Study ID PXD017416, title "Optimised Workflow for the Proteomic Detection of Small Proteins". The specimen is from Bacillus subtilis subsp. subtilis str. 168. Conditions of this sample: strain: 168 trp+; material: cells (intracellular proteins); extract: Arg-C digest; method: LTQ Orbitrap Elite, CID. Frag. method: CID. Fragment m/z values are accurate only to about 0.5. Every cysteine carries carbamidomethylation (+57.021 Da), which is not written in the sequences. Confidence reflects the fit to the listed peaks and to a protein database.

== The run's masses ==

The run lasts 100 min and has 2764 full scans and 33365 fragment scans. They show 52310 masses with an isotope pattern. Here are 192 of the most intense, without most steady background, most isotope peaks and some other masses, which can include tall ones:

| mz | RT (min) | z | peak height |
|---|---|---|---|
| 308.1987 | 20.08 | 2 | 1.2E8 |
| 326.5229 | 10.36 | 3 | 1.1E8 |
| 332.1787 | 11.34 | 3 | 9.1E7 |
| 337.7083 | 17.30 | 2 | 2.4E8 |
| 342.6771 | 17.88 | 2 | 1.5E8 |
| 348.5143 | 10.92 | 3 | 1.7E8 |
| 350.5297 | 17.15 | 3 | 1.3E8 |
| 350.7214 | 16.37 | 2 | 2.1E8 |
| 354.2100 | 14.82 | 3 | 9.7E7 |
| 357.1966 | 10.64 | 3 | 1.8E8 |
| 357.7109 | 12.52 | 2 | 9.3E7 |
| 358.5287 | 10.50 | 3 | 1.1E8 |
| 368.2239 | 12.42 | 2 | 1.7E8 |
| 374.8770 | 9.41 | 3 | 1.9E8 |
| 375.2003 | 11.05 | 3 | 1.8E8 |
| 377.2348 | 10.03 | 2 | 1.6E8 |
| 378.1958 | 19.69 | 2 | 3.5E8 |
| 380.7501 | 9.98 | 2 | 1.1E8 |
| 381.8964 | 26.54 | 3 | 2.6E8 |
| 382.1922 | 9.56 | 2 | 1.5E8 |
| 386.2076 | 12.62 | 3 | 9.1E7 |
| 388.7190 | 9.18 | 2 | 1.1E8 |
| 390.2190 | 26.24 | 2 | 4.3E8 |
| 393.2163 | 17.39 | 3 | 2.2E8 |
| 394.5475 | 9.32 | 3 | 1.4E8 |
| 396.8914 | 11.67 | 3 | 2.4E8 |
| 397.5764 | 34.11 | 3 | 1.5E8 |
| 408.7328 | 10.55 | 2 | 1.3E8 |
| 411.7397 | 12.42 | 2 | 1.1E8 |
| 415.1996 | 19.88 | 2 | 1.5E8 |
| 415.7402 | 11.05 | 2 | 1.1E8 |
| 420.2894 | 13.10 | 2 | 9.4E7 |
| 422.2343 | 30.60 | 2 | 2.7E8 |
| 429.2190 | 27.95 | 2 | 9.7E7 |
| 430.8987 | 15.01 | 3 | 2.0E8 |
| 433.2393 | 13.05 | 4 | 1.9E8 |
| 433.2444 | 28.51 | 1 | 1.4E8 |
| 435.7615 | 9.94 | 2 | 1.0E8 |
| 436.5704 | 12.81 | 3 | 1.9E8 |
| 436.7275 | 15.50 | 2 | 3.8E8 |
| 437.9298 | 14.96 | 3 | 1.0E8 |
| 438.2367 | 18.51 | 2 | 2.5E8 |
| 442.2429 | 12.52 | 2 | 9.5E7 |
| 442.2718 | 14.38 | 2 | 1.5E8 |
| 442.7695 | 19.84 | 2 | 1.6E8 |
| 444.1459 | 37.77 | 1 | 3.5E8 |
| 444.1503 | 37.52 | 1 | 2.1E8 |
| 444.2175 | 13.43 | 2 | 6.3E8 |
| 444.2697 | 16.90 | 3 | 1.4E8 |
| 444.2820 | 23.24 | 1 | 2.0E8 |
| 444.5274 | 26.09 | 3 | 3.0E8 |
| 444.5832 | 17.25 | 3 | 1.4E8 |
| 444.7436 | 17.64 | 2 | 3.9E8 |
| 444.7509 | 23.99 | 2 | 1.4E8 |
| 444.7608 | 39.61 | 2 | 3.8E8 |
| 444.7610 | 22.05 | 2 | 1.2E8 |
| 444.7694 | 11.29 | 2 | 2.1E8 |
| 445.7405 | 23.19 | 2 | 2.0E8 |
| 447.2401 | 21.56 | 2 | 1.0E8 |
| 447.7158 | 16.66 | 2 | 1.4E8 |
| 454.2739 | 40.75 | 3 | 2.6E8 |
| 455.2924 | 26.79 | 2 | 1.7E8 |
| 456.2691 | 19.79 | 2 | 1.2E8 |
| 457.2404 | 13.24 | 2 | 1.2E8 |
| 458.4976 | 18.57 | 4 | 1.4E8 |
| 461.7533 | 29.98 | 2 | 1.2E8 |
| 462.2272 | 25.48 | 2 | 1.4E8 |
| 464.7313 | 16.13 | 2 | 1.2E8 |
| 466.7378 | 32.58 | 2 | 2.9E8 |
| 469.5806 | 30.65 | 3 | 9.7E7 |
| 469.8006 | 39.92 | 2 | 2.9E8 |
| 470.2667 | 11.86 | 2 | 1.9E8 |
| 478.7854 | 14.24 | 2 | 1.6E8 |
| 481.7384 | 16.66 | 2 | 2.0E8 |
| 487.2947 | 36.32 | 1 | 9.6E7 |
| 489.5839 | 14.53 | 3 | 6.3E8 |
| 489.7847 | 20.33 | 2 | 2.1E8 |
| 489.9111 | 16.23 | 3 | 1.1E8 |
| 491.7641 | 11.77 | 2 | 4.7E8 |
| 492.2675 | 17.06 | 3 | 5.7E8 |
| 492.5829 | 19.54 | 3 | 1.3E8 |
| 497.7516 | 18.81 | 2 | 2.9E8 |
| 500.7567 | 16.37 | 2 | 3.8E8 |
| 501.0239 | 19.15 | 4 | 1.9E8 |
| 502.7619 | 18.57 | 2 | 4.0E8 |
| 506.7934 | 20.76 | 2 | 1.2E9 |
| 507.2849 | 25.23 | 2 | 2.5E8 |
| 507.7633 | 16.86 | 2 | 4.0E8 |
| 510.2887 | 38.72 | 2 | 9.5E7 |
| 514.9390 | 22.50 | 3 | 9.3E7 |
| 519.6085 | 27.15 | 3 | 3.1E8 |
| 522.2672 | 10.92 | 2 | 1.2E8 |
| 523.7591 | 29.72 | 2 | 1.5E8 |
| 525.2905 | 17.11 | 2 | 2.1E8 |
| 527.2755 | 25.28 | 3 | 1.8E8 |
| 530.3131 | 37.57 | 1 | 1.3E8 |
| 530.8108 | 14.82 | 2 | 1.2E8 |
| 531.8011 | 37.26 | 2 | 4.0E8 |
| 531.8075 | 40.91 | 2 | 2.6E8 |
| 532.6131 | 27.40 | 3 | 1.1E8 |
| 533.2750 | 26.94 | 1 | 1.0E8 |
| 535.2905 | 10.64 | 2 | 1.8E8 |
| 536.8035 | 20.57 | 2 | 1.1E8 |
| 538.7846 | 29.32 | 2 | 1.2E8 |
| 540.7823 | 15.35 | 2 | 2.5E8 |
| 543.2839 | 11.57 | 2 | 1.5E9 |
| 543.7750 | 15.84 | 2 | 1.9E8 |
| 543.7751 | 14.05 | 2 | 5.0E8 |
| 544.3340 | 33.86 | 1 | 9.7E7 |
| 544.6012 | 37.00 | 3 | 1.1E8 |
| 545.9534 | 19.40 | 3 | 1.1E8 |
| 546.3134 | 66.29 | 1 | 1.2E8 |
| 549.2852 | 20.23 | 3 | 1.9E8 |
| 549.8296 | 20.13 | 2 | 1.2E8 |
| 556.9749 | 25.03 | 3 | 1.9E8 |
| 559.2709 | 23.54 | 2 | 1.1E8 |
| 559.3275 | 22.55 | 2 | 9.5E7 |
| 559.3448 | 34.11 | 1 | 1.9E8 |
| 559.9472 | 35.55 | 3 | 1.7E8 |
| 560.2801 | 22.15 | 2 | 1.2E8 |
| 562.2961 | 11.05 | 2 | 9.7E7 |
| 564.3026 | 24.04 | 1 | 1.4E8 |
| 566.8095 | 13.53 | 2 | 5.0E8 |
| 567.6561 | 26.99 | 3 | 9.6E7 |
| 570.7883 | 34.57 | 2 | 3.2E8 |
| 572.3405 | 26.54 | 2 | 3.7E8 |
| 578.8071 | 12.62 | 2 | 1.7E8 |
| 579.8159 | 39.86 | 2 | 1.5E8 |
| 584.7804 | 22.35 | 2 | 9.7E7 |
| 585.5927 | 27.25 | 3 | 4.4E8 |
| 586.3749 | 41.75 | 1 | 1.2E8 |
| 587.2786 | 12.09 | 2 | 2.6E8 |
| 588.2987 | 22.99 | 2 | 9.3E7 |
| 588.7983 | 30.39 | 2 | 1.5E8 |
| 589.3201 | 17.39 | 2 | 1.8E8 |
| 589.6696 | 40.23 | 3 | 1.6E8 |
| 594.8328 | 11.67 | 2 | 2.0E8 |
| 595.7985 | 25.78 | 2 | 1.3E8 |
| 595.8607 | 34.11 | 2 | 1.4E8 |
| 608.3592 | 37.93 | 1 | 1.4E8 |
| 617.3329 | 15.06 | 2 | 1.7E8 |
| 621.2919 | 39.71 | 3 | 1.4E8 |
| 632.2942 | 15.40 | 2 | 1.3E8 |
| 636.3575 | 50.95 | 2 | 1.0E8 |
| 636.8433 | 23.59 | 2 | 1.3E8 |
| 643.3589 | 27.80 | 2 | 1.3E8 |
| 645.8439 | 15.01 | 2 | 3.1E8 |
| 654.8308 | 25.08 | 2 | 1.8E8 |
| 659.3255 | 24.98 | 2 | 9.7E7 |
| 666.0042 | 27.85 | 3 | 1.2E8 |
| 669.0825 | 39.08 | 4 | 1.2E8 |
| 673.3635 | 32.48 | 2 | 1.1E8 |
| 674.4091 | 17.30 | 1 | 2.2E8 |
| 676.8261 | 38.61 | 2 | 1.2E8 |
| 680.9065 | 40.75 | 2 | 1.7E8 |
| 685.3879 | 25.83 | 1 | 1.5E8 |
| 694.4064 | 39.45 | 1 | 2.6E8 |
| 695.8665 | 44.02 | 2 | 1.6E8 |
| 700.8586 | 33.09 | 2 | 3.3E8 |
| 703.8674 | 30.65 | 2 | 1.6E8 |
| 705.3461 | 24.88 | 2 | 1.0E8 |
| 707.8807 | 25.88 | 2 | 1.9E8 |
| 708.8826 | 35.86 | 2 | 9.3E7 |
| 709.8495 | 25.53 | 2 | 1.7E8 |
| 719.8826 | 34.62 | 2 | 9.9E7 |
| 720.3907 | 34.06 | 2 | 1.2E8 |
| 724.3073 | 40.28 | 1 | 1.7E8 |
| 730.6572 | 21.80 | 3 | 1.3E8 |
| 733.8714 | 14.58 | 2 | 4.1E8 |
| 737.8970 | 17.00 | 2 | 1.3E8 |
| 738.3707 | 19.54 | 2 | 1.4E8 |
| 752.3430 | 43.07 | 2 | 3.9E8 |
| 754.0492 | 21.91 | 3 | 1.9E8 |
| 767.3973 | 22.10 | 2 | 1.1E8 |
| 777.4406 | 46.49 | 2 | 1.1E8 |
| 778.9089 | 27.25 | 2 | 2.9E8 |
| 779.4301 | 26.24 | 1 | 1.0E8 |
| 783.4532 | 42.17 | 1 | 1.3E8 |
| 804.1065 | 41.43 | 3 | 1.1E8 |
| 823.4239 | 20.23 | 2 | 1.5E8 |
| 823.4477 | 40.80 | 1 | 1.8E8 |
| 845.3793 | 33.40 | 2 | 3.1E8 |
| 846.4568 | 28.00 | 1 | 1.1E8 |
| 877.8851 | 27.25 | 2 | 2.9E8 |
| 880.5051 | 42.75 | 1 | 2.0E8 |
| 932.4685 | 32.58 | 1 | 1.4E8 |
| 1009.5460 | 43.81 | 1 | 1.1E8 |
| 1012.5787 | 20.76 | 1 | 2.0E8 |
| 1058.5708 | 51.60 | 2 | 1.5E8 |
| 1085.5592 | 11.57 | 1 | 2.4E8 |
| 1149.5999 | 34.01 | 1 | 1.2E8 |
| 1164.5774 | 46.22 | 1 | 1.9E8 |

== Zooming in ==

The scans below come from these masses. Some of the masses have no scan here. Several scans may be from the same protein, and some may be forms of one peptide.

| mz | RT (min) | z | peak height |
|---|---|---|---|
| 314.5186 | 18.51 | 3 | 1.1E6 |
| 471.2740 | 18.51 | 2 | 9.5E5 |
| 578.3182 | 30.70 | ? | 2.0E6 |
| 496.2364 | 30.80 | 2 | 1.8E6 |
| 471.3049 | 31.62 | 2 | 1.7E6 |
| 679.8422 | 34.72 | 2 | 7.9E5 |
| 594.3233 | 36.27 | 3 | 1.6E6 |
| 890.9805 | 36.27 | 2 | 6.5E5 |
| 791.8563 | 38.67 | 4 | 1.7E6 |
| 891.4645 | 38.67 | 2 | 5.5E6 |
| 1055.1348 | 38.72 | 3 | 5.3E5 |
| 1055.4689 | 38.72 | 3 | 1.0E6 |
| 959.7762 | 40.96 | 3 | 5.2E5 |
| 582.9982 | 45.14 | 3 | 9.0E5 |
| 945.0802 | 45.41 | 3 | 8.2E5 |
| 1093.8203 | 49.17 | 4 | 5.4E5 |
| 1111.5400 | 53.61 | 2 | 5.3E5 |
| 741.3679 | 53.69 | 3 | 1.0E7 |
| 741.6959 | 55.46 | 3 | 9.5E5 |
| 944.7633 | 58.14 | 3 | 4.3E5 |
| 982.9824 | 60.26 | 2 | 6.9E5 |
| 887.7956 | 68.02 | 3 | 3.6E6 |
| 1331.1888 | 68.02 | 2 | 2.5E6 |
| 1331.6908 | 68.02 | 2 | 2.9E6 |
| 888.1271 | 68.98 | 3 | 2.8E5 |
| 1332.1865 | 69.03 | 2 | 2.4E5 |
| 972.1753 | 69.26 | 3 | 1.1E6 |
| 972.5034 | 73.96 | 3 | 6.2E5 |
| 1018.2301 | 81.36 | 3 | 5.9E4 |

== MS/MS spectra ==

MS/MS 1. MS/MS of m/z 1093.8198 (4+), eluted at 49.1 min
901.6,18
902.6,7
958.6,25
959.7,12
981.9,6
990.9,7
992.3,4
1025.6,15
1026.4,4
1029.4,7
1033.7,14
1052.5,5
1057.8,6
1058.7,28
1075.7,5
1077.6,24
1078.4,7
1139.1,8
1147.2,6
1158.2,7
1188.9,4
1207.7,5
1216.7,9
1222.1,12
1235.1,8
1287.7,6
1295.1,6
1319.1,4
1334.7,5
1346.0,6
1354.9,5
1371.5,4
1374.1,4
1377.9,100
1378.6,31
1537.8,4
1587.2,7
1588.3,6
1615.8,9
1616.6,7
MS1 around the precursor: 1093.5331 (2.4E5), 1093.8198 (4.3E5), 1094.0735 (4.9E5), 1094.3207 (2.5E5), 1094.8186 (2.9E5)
Assignments: y9 (901.6), y10 (958.6), y12 (1188.9), y33³⁺ (1216.7), y9 iso1 (902.6), y10 iso1 (959.7)
Interpretation: LQPGDTLPVYVQHNQNFKLPKDPETPIIMVGPGTGVAPFR selected as M+1 (0.35)

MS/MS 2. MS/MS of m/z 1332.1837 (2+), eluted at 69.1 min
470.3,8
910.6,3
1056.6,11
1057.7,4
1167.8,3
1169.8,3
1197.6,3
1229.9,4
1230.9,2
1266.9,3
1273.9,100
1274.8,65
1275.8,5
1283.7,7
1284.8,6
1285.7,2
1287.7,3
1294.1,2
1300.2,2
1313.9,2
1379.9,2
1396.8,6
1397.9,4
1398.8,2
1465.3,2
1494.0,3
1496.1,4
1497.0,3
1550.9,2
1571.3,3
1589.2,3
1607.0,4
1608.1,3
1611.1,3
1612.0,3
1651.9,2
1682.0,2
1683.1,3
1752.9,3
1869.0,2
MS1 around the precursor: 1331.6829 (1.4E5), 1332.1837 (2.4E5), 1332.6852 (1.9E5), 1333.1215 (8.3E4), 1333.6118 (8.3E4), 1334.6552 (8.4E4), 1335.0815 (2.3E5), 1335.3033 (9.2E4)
Assignments: y4 (470.3), y10 (1056.6), y11 (1169.8), y12 (1283.7), y13 (1396.8), y14 (1496.1), y15 (1611.1), y16 (1682.0), y17 (1752.9), b9 (910.6), b12 (1167.8), b15 (1494.0), b16 (1607.0), y10 iso1 (1057.7), y12 iso1 (1284.8), y13 iso1 (1397.9), y14 iso1 (1497.0), b16 iso1 (1608.1), y15 iso1 (1612.0), y16 iso1 (1683.1)
Interpretation: LPSAAIIQ(deam)DAADVLNISADELAPPEK selected as M+1 (0.90)

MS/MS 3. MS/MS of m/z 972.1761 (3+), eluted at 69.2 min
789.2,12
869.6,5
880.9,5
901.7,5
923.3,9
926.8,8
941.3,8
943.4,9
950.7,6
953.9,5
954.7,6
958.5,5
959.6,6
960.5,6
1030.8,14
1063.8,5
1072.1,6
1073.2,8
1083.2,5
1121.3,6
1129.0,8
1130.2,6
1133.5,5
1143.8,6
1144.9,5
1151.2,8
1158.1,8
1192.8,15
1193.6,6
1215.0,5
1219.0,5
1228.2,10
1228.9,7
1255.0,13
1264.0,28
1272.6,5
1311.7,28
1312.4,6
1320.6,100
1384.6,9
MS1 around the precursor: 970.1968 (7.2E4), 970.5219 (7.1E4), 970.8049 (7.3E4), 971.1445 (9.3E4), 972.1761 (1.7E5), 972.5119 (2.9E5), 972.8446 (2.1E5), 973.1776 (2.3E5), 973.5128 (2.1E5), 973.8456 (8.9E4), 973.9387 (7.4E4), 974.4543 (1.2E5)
Assignments: y8 (901.7), y21²⁺ (1133.5), b18²⁺ (943.4), b20²⁺ (1072.1), b22²⁺ (1192.8), b23²⁺ (1228.2), b24²⁺ (1264.0), b25²⁺ (1320.6), b9-H2O (958.5), b9-NH3 (959.6), b12-NH3 (1272.6), b26³⁺ or y26-H2O³⁺ (923.3), b24-H2O²⁺ or b24-NH3²⁺ (1255.0)
Interpretation: EYGNGKITLSPEGAQLLLEEIQAALKE (0.99)

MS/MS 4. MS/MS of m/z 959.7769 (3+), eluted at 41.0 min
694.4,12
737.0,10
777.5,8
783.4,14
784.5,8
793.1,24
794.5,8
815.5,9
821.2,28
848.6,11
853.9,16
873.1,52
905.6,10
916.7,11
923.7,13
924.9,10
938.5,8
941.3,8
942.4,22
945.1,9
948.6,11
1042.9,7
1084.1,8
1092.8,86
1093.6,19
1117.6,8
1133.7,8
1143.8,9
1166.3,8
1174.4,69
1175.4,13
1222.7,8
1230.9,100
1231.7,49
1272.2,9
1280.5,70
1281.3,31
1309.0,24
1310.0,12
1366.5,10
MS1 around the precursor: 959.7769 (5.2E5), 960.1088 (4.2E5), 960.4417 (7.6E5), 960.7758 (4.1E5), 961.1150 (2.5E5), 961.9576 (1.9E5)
Assignments: y6 (694.4), y11 (1133.7), b8 (923.7), b14²⁺ (793.1), b15²⁺ (873.1), b19²⁺ (1042.9), b20²⁺ (1092.8), b21²⁺ (1174.4), b21³⁺ (783.4), b22²⁺ (1230.9), b23²⁺ (1280.5), b23³⁺ (853.9), b24²⁺ (1309.0), b8-H2O (905.6)
Interpretation: KIEHTNSLSTACELCGDPAVYIVGNE (0.90)

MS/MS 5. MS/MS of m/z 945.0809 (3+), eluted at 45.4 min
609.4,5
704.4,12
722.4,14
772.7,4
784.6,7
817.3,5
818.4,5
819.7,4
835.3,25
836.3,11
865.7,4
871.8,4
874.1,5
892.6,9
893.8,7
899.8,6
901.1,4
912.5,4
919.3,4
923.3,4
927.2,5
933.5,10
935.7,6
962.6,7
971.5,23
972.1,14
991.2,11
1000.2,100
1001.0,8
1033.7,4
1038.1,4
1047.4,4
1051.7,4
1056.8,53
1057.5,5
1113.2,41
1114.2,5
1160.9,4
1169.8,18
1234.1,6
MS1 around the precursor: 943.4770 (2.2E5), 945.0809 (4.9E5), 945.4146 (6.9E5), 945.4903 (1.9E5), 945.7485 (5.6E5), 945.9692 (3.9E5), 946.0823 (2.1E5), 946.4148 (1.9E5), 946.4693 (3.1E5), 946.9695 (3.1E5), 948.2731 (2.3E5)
Assignments: y14²⁺ (784.6), y18²⁺ (971.5), y19²⁺ (1000.2), y20²⁺ (1056.8), y21²⁺ (1113.2), y22²⁺ (1169.8), b5 (609.4), b6 (722.4), b8 (892.6), y19-H2O²⁺ (991.2), y13²⁺ or b6-H2O (704.4), b7 or y15²⁺ (835.3)
Interpretation: GYFQLILGGSETCPSCQGTGKDSHSF (0.90)

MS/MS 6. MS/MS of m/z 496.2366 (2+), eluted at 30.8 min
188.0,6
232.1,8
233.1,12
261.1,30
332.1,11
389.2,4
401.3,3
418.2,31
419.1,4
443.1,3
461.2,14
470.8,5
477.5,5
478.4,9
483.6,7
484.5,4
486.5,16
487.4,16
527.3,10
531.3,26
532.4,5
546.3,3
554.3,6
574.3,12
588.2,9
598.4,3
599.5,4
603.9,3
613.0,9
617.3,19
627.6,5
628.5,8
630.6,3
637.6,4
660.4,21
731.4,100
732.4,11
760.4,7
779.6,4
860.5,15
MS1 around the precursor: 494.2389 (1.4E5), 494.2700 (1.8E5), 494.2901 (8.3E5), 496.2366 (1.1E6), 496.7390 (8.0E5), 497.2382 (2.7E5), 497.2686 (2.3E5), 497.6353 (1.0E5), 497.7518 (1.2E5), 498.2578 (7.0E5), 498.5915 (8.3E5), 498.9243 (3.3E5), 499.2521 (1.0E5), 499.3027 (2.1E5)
Assignments: y2 (232.1), y3 (418.2), y4 (531.3), y5 (660.4), y6 (731.4), y7 (860.5), b2 (261.1), b3 (332.1), b4 (461.2), b5 (574.3), b6 (760.4), y3-NH3 (401.3), a2 (233.1), a5 (546.3), precursor-H2O²⁺ (487.4), y3 iso1 (419.1), y4 iso1 (532.4), y6 iso1 (732.4)
Interpretation: MEAEIWGR (0.99)

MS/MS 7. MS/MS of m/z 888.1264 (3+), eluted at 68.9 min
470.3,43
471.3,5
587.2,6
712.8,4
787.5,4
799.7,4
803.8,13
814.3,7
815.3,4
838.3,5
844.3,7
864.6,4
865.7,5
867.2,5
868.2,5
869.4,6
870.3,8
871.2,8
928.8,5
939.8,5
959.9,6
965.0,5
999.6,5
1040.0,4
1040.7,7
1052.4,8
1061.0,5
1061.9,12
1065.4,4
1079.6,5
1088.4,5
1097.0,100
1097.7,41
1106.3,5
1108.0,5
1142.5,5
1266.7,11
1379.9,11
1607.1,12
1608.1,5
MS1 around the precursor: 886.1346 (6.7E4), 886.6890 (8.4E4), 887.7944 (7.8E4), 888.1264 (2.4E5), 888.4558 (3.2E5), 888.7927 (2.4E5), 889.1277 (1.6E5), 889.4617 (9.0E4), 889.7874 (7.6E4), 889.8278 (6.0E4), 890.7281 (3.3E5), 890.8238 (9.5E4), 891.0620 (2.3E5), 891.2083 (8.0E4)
Assignments: y4 (470.3), b13 (1266.7), b14 (1379.9), b16 (1607.1), b16²⁺ (803.8), b21²⁺ (1061.9), b22²⁺ (1097.0), b11 or b21-H2O²⁺ (1052.4), y4 iso1 (471.3), b16 iso1 (1608.1)
Interpretation: LPSAAIIQ(deam)DAADVLNISADELAPPEK (0.45) or LPSAAIIQDAADVLN(deam)ISADELAPPEK (0.15)

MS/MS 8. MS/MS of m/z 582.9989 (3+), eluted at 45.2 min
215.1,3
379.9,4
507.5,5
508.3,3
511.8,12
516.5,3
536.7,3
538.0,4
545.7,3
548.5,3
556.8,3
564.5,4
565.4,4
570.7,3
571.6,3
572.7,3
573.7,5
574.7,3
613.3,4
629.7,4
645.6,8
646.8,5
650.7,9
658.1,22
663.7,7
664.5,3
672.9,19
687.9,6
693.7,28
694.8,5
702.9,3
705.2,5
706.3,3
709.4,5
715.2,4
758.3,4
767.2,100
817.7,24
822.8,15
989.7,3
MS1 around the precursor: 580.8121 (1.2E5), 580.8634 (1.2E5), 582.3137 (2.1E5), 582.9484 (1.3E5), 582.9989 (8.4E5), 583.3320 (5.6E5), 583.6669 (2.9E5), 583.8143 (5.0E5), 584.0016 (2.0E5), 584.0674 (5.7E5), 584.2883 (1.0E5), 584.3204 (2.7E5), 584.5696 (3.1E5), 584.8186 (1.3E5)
Assignments: y7²⁺ (379.9), y12²⁺ (658.1), y13²⁺ (693.7), y14²⁺ (767.2), y14³⁺ (511.8), y15²⁺ (817.7), b2 (215.1), b9 (989.7)
Interpretation: LTFAGIEKEIGELAKK (0.99)

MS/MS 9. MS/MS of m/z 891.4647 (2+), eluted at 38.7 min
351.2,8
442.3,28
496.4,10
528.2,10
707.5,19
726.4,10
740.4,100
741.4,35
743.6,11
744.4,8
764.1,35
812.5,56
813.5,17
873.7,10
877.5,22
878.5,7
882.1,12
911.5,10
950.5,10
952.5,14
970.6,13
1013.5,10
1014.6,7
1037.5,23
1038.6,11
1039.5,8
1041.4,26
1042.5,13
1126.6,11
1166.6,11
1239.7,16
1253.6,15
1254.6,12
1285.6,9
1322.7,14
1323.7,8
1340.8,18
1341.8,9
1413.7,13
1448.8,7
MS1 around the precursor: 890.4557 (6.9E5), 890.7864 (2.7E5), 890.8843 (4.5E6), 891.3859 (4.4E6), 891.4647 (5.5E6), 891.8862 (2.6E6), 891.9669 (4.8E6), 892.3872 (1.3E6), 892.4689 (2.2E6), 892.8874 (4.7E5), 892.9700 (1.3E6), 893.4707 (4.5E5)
Assignments: y4 (442.3), y8 (812.5), y9 (911.5), y11 (1126.6), y12 (1239.7), b7 (743.6), b9 (970.6), b13 (1340.8), b7-NH3 (726.4), b9-H2O (952.5), b13-H2O (1322.7), y8 iso1 (813.5), b13 iso1 (1341.8)
Interpretation: EKGIDLSQVPTGDPLGR (0.90)

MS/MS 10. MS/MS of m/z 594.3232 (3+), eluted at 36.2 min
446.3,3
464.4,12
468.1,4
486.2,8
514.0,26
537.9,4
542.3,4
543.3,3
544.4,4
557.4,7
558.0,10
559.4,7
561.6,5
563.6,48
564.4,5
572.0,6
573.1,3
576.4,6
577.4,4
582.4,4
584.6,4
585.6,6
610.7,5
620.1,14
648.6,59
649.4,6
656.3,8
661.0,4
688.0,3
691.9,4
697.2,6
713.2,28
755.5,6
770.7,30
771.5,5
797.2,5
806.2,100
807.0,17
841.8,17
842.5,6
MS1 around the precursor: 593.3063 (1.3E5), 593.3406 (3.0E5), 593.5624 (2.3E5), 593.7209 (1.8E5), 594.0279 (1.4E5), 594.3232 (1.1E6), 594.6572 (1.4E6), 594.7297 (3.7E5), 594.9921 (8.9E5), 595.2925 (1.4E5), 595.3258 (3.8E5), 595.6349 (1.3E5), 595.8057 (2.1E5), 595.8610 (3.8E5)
Assignments: y8²⁺ (464.4), y9²⁺ (514.0), y10²⁺ (563.6), y11²⁺ (620.1), y12²⁺ (648.6), y13²⁺ (713.2), y14²⁺ (770.7), y15²⁺ (806.2), y16²⁺ (841.8), b5 (486.2), b7 (656.3), b8 (755.5)
Interpretation: VAADEGLVVPVVRDADR (0.99)

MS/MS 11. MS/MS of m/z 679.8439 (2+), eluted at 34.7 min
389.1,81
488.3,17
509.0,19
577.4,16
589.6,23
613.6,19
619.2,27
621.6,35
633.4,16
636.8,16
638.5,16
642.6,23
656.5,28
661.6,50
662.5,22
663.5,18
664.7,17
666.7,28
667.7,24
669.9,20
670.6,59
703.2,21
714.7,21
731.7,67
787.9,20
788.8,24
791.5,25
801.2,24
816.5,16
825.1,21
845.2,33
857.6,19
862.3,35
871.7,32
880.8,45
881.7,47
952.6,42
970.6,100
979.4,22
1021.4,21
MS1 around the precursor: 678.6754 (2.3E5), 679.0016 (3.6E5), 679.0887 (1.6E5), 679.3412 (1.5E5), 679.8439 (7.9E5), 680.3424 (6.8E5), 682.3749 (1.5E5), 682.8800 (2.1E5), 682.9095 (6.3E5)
Relative to scan 9, the neutral mass is about 423.24 Da lighter. Recurring here: scan 9's b9. Shifted by that mass: scan 9's y8 to 389.1 (y4 here), y9 to 488.3 (y5 here), y11 to 703.2 (y7 here), y12 to 816.5 (y8 here).
Assignments: y4 (389.1), y5 (488.3), y7 (703.2), y8 (816.5), b6 (656.5), b8 (871.7), b9 (970.6), b12²⁺ (613.6), b6-H2O (638.5), b9-H2O (952.6), precursor-H2O²⁺ (670.6)
Interpretation: EKGIDLSQVPTGD (0.75)

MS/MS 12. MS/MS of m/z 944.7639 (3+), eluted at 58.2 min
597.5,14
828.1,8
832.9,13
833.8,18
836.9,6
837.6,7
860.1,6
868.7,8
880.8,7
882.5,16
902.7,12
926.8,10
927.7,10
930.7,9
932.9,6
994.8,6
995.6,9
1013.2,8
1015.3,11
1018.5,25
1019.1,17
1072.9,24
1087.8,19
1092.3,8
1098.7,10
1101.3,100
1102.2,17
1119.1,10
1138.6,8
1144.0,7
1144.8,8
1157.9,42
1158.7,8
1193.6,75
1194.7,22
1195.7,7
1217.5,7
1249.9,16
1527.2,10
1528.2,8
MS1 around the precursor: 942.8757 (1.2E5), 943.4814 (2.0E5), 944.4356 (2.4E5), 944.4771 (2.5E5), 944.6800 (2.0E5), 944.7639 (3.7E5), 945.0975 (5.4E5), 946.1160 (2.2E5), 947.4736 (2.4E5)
Assignments: y16²⁺ (1015.3), y17²⁺ (1072.9), y18²⁺ (1101.3), y19²⁺ (1157.9), y20²⁺ (1193.6), y21²⁺ (1249.9), y21³⁺ (833.8), b16²⁺ (926.8)
Interpretation: FSVLALGDSSYEFFCQTGKEFDQ(deam)R (0.45) or FSVLALGDSSYEFFCQ(deam)TGKEFDQR (0.35)
The site of the modification is ambiguous.

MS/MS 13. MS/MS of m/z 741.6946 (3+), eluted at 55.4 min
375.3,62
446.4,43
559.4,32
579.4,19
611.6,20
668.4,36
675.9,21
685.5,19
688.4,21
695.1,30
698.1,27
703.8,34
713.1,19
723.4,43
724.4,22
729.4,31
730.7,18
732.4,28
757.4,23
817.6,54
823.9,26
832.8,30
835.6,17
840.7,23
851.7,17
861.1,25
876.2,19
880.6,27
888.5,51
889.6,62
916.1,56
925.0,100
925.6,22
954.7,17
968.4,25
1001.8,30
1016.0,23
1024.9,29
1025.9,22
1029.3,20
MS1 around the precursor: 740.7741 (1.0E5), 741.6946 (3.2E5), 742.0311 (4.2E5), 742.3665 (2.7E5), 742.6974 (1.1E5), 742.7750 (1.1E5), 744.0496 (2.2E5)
Assignments: y3 (375.3), y4 (446.4), y5 (559.4), y6 (688.4), y7 (817.6), y8 (888.5), y9 (1001.8), b5 (579.4), b12²⁺ (668.4), b13²⁺ (703.8), b15²⁺ (832.8), b16²⁺ (889.6), b17²⁺ (925.0), b18²⁺ (968.4), b19²⁺ (1024.9), b13-H2O²⁺ (695.1), b16-H2O²⁺ (880.6), b17-H2O²⁺ (916.1)
Interpretation: KESFSPSEMQAIAQ(deam)ELASLR (0.99)

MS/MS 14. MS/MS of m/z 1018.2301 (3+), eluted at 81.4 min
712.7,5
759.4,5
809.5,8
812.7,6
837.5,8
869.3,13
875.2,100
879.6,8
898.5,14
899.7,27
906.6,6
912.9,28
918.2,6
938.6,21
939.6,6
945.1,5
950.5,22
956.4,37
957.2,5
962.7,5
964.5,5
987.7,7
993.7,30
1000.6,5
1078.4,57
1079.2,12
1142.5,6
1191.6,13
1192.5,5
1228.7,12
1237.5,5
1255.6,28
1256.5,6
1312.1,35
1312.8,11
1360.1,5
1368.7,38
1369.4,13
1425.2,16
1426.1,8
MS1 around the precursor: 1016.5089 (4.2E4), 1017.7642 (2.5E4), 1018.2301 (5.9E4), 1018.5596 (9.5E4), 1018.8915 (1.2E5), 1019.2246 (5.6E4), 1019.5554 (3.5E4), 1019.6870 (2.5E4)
Assignments: y8 (898.5), y10 (1142.5), y11 (1255.6), y12 (1368.7), y17²⁺ (962.7), b12 (1228.7), b17²⁺ (899.7), b18²⁺ (956.4), b20²⁺ (1078.4), b22²⁺ (1191.6), b24²⁺ (1312.1), b24³⁺ (875.2), b26²⁺ (1425.2), b26³⁺ (950.5), y16²⁺ or b25³⁺ (912.9), y11 iso1 (1256.5)
Interpretation: IVDGKEAVGFLVTIKNLLEDPEQLLLEG (0.90)

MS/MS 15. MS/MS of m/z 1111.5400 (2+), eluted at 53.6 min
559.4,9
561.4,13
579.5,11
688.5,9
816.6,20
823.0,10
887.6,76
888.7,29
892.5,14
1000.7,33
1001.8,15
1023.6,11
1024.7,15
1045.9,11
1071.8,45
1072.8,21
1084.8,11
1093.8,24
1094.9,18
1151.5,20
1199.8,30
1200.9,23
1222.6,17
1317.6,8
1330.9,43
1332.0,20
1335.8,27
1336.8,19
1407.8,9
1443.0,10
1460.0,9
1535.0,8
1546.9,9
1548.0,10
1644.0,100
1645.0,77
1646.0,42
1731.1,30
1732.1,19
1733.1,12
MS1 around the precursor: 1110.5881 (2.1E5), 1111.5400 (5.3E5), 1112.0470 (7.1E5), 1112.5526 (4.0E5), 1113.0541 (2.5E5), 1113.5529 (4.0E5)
Relative to scan 13, this peptide measures about 1.00 Da lighter. Shared peaks include scan 13's b5, b19²⁺, y5 and y6.
Assignments: y5 (559.4), y6 (688.5), y7 (816.6), y8 (887.6), y9 (1000.7), y10 (1071.8), y11 (1199.8), y12 (1330.9), y13 (1460.0), y14 (1546.9), y15 (1644.0), y16 (1731.1), b5 (579.5), b8 (892.5), b9 (1023.6), b11 (1222.6), b12 (1335.8), b14 (1535.0), b19²⁺ (1024.7), b5-H2O (561.4), y8 iso1 (888.7), y9 iso1 (1001.8), y10 iso1 (1072.8), y11 iso1 (1200.9), y12 iso1 (1332.0), b12 iso1 (1336.8), y14 iso1 (1548.0), y15 iso1 (1645.0), y16 iso1 (1732.1)
Interpretation: KESFSPSEMQAIAQELASLR (0.99)

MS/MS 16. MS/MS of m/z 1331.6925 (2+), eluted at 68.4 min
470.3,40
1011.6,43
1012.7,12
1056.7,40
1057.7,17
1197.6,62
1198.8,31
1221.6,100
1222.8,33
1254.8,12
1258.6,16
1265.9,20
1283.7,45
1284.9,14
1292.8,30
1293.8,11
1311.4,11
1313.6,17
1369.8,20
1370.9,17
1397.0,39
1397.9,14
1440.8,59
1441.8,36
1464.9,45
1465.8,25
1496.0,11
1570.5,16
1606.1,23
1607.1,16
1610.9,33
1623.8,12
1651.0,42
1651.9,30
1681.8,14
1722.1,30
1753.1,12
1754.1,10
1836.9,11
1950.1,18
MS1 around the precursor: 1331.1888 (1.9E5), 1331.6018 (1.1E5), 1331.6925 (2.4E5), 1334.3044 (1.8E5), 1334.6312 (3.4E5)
Assignments: y4 (470.3), y10 (1056.7), y12 (1283.7), y13 (1397.0), y14 (1496.0), y15 (1610.9), y16 (1681.8), y17 (1753.1), b16 (1606.1), y10 iso1 (1057.7), y12 iso1 (1284.9), y13 iso1 (1397.9), b16 iso1 (1607.1), y17 iso1 (1754.1)
Interpretation: LPSAAIIQDAADVLNISADELAPPEK selected as M+1 (0.85)

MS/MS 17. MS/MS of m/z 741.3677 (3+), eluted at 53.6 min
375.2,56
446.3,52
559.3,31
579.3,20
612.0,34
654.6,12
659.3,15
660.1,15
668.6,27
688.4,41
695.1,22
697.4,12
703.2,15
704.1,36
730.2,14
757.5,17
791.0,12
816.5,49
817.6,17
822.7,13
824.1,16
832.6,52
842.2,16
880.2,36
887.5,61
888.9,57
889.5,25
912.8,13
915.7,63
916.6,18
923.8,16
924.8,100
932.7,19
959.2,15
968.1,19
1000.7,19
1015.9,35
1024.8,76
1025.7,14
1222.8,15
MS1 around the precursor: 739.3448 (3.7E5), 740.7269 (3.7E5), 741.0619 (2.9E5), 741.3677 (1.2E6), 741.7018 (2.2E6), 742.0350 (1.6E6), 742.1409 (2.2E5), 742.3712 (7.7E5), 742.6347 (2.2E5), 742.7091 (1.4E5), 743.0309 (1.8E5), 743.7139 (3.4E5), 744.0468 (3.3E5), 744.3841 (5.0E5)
The same neutral mass as scan 15, in a different charge state and at about the same time. The peaks in common include scan 15's b5, b19²⁺, y5, y6, y7, y8 and y9.
Assignments: y3 (375.2), y4 (446.3), y5 (559.3), y6 (688.4), y7 (816.5), y8 (887.5), y9 (1000.7), y13²⁺ (730.2), y15²⁺ (822.7), b5 (579.3), b11²⁺ (612.0), b12²⁺ (668.6), b13²⁺ (704.1), b15²⁺ (832.6), b16²⁺ (888.9), b17²⁺ (924.8), b18²⁺ (968.1), b19²⁺ (1024.8), b13-H2O²⁺ (695.1), b16-H2O²⁺ (880.2), b18-H2O²⁺ (959.2), b6-NH3 or b12-H2O²⁺ (659.3), y7 iso1 (817.6)
Interpretation: KESFSPSEMQAIAQELASLR (0.99)

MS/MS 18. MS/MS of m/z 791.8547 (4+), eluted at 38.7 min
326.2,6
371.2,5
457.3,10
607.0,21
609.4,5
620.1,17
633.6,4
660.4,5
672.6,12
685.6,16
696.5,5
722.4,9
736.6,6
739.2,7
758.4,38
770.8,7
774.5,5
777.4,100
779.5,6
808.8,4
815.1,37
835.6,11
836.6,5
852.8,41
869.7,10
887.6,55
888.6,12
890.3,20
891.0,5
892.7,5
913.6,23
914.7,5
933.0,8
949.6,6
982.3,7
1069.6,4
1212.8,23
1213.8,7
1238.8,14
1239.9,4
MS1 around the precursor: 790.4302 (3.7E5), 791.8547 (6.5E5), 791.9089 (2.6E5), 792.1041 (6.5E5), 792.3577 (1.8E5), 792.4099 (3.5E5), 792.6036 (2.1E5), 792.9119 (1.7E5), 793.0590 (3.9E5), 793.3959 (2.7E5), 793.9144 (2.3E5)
Assignments: y16²⁺ (869.7), y20³⁺ (739.2), y21³⁺ (758.4), y23³⁺ (815.1), y24³⁺ (852.8), y26³⁺ (933.0), b5 (609.4), b6 (722.4), b7 (835.6), b8 (892.7), y23-H2O²⁺ (1212.8), a12 (1238.8), y14²⁺ or y22³⁺ (777.4), y25³⁺ or b25³⁺ (890.3), b7 iso1 (836.6)
Interpretation: GYFQLILGGSETCPSCQGTGKDSHSFSSR selected as M+1 (0.85)

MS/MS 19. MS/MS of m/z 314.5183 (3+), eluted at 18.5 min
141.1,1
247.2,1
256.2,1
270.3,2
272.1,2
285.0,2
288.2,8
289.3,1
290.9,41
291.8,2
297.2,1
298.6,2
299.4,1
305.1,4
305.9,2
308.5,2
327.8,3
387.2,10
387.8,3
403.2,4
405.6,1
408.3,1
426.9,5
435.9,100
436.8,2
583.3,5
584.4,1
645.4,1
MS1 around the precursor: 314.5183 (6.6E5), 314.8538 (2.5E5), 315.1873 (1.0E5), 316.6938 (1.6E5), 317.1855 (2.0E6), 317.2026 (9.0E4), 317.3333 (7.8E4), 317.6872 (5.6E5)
Assignments: y2 (288.2), y3 (403.2), y6²⁺ (387.2), y7²⁺ (435.9), y7³⁺ (290.9), b6²⁺ (327.8), y7-H2O²⁺ (426.9), precursor-H2O³⁺ (308.5)
Interpretation: APKLEDLR (0.99)

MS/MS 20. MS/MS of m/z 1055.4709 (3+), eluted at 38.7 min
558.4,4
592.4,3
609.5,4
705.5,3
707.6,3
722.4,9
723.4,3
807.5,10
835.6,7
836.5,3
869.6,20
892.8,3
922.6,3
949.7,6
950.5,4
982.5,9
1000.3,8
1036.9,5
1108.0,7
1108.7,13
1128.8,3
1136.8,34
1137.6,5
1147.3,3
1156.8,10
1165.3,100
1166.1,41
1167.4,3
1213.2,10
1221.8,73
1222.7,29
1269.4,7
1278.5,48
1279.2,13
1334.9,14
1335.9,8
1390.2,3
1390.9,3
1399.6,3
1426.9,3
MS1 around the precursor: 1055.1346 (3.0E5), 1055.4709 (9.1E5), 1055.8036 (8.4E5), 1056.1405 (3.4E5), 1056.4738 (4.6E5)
Assignments: y7 (807.5), y8 (922.6), y18²⁺ (1000.3), y20²⁺ (1108.7), y21²⁺ (1136.8), y22²⁺ (1165.3), y23²⁺ (1221.8), y24²⁺ (1278.5), y27³⁺ (982.5), b5 (609.5), b6 (722.4), b7 (835.6), b8 (892.8), b9 (949.7), b13 (1426.9), y22-H2O²⁺ (1156.8), y23-H2O²⁺ (1213.2), b5-NH3 (592.4), b6-NH3 (705.5), y25²⁺ or b25²⁺ (1334.9), b6 iso1 (723.4), b7 iso1 (836.5)
Interpretation: GYFQLILGGSETCPSCQ(deam)GTGKDSHSFSSR (0.50) or GYFQ(deam)LILGGSETCPSCQGTGKDSHSFSSR (0.10) or GYFQLILGGSETCPSCQGTGKDSHSFSSR selected as M+1 (0.05)

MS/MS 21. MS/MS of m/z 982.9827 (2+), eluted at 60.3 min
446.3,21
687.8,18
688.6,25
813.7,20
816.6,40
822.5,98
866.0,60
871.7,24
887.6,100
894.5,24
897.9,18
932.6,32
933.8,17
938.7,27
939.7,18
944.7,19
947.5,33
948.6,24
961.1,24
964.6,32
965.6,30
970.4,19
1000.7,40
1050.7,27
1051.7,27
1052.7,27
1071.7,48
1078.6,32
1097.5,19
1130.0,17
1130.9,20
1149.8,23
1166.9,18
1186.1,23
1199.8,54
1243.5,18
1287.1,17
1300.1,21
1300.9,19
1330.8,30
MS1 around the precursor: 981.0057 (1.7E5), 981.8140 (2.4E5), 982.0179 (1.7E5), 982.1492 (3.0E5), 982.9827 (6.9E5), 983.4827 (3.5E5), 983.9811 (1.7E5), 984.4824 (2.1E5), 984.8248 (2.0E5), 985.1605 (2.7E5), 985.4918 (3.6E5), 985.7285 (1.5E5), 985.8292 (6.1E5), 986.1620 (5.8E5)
Compared with scan 15, the neutral mass is about 257.11 Da lighter. The peaks in common include scan 15's y6, y7, y8, y9, y10, y11 and y12. Shifted by that mass: that scan's b12 to 1078.6 (b10 here).
Assignments: y4 (446.3), y6 (688.6), y7 (816.6), y8 (887.6), y9 (1000.7), y10 (1071.7), y11 (1199.8), y12 (1330.8), y15²⁺ (822.5), y16²⁺ (866.0), b8 (894.5), b10 (1078.6), b11 (1149.8), y15-H2O²⁺ (813.7), b9-H2O (947.5), b9-H2O iso1 (948.6)
Interpretation: SFSPSEMQAIAQELASLR (0.99)

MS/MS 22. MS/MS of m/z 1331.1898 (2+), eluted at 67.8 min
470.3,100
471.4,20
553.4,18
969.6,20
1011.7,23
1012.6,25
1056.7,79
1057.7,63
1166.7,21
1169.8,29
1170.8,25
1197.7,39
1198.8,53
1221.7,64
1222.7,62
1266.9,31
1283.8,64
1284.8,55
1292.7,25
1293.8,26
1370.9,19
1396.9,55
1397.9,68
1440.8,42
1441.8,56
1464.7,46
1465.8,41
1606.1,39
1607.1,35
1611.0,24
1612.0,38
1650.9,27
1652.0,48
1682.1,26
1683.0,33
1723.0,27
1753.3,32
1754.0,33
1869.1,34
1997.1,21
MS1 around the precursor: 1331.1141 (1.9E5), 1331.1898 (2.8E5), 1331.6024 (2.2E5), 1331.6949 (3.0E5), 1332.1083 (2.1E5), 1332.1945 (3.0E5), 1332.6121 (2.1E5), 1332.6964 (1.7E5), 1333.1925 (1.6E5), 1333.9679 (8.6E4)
Assignments: y4 (470.3), y9 (969.6), y10 (1056.7), y11 (1169.8), y12 (1283.8), y13 (1396.9), y15 (1611.0), y16 (1682.1), b6 (553.4), b12 (1166.7), b16 (1606.1), y4 iso1 (471.4), y10 iso1 (1057.7), y11 iso1 (1170.8), y12 iso1 (1284.8), b16 iso1 (1607.1), y16 iso1 (1683.0)
Interpretation: LPSAAIIQDAADVLNISADELAPPEK (0.90)

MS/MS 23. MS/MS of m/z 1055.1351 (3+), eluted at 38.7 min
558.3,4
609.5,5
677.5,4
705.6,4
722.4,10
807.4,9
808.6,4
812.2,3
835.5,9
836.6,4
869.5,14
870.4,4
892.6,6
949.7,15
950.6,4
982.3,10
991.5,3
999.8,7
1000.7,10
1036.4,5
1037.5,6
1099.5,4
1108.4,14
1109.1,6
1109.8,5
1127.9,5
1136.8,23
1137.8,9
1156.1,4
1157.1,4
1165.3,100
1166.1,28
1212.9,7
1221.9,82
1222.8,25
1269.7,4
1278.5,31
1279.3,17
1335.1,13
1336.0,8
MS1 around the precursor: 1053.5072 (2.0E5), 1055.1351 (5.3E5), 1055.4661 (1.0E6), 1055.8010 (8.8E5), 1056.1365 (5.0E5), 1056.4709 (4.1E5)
Relative to scan 5, the neutral mass is about 330.16 Da heavier. Shared peaks include scan 5's b5, b6 and b8. Shifted by that mass, divided by the ion's charge: scan 5's y18²⁺ to 1136.8 (y21²⁺ here), y19²⁺ to 1165.3 (y22²⁺ here), y20²⁺ to 1221.9 (y23²⁺ here), y21²⁺ to 1278.5 (y24²⁺ here).
Assignments: y7 (807.4), y16²⁺ (869.5), y20²⁺ (1108.4), y21²⁺ (1136.8), y22²⁺ (1165.3), y23²⁺ (1221.9), y24²⁺ (1278.5), y27³⁺ (982.3), b5 (609.5), b6 (722.4), b7 (835.5), b8 (892.6), y22-H2O²⁺ (1156.1), y17²⁺ or b9 (949.7), y25²⁺ or b25²⁺ (1335.1), y7 iso1 (808.6), b7 iso1 (836.6)
Interpretation: GYFQLILGGSETCPSCQGTGKDSHSFSSR (0.90)

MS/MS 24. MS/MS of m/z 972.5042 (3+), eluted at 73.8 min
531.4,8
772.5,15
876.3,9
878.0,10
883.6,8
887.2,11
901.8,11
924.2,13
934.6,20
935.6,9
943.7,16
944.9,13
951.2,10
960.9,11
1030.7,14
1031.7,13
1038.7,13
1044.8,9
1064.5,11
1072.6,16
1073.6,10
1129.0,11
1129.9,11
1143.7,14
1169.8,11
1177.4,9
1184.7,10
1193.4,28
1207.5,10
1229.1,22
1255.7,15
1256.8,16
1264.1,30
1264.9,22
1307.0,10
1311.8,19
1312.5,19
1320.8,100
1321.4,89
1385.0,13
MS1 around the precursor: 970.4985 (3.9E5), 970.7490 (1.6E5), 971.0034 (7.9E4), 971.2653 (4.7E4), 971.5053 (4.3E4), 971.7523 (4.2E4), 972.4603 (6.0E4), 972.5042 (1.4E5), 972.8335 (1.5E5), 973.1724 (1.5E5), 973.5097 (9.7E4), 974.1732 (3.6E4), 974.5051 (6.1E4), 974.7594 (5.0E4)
Relative to scan 3, this peptide measures about 0.98 Da heavier. The peaks in common include scan 3's b18²⁺, b20²⁺, b24²⁺, b25²⁺ and y8.
Assignments: y5 (531.4), y7 (772.5), y8 (901.8), y9 (1030.7), y10 (1143.7), y11 (1256.8), y25²⁺ (1312.5), b10 (1064.5), b17²⁺ (887.2), b18²⁺ (943.7), b20²⁺ (1072.6), b21²⁺ (1129.0), b22²⁺ (1193.4), b23²⁺ (1229.1), b24²⁺ (1264.1), b25²⁺ (1320.8), y8-H2O (883.6), b18-H2O²⁺ (934.6), y16²⁺ or b17-H2O²⁺ (878.0), b26²⁺ or y26-H2O²⁺ (1385.0)
Interpretation: EYGN(deam)GKITLSPEGAQLLLEEIQAALKE (0.80)

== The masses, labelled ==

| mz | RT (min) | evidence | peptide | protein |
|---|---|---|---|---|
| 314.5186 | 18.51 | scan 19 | APKLEDLR | cysJ |
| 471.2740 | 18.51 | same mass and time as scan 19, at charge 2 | APKLEDLR | cysJ |
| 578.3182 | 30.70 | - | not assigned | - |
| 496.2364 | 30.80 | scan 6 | MEAEIWGR | yazB |
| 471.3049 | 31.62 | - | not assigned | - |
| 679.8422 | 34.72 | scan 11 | EKGIDLSQVPTGD (uncertain) | odhB, if the peptide is right |
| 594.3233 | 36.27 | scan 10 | VAADEGLVVPVVRDADR | odhB |
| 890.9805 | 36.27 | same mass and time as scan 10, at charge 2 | VAADEGLVVPVVRDADR | odhB |
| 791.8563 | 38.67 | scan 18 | GYFQLILGGSETCPSCQGTGKDSHSFSSR selected as M+1 | yuiA |
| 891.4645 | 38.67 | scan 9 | EKGIDLSQVPTGDPLGR | odhB |
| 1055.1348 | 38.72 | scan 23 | GYFQLILGGSETCPSCQGTGKDSHSFSSR | yuiA |
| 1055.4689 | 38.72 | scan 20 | GYFQLILGGSETCPSCQ(deam)GTGKDSHSFSSR (only a guess) | yuiA, if the peptide is right |
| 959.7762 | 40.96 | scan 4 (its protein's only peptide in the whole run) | KIEHTNSLSTACELCGDPAVYIVGNE | yyzF (rests on one peptide) |
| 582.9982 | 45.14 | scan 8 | LTFAGIEKEIGELAKK | odhB |
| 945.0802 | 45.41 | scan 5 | GYFQLILGGSETCPSCQGTGKDSHSF | yuiA |
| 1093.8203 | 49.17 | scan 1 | LQPGDTLPVYVQHNQNFKLPKDPETPIIMVGPGTGVAPFR selected as M+1 (only a guess) | cysJ, if the peptide is right |
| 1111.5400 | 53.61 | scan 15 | KESFSPSEMQAIAQELASLR | yfkK |
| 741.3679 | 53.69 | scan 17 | KESFSPSEMQAIAQELASLR | yfkK |
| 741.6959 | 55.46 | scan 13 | KESFSPSEMQAIAQ(deam)ELASLR | yfkK |
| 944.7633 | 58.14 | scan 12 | FSVLALGDSSYEFFCQTGKEFDQ(deam)R (only a guess) | cysJ, if the peptide is right |
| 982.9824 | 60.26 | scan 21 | SFSPSEMQAIAQELASLR | yfkK |
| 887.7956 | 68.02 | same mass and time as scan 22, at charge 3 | LPSAAIIQDAADVLNISADELAPPEK | yazB |
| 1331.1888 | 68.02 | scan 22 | LPSAAIIQDAADVLNISADELAPPEK | yazB |
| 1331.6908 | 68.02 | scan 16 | LPSAAIIQDAADVLNISADELAPPEK selected as M+1 | yazB |
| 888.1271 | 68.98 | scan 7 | LPSAAIIQ(deam)DAADVLNISADELAPPEK (only a guess) | yazB, if the peptide is right |
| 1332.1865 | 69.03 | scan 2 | LPSAAIIQ(deam)DAADVLNISADELAPPEK selected as M+1 | yazB |
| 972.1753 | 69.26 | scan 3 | EYGNGKITLSPEGAQLLLEEIQAALKE | abh |
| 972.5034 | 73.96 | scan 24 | EYGN(deam)GKITLSPEGAQLLLEEIQAALKE (uncertain) | abh, if the peptide is right |
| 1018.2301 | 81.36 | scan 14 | IVDGKEAVGFLVTIKNLLEDPEQLLLEG | odhB |

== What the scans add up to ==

- Scans 2, 6, 16 and 22: 2 peptides of Uncharacterized HTH-type transcriptional regulator YazB (yazB, O31417). These scans cover residues 1-8 and 44-69 of its 69 residues. Scan 7 may belong here too.
- Scans 5, 18 and 23: 2 peptides of Uncharacterized protein YuiA (yuiA, O32110). These scans cover residues 19-47 of its 47 residues. Scan 20 may belong here too.
- Scans 8, 9, 10 and 14: 4 peptides of Dihydrolipoyllysine-residue succinyltransferase component of 2-oxoglutarate dehydrogenase complex (odhB, P16263). These scans cover residues 134-150, 284-316 and 390-417 of its 417 residues. Scan 11 may belong here too.
- Scans 13, 15, 17 and 21: 2 peptides of UPF0435 protein YfkK (yfkK, O35019). These scans cover residues 51-70 of its 71 residues.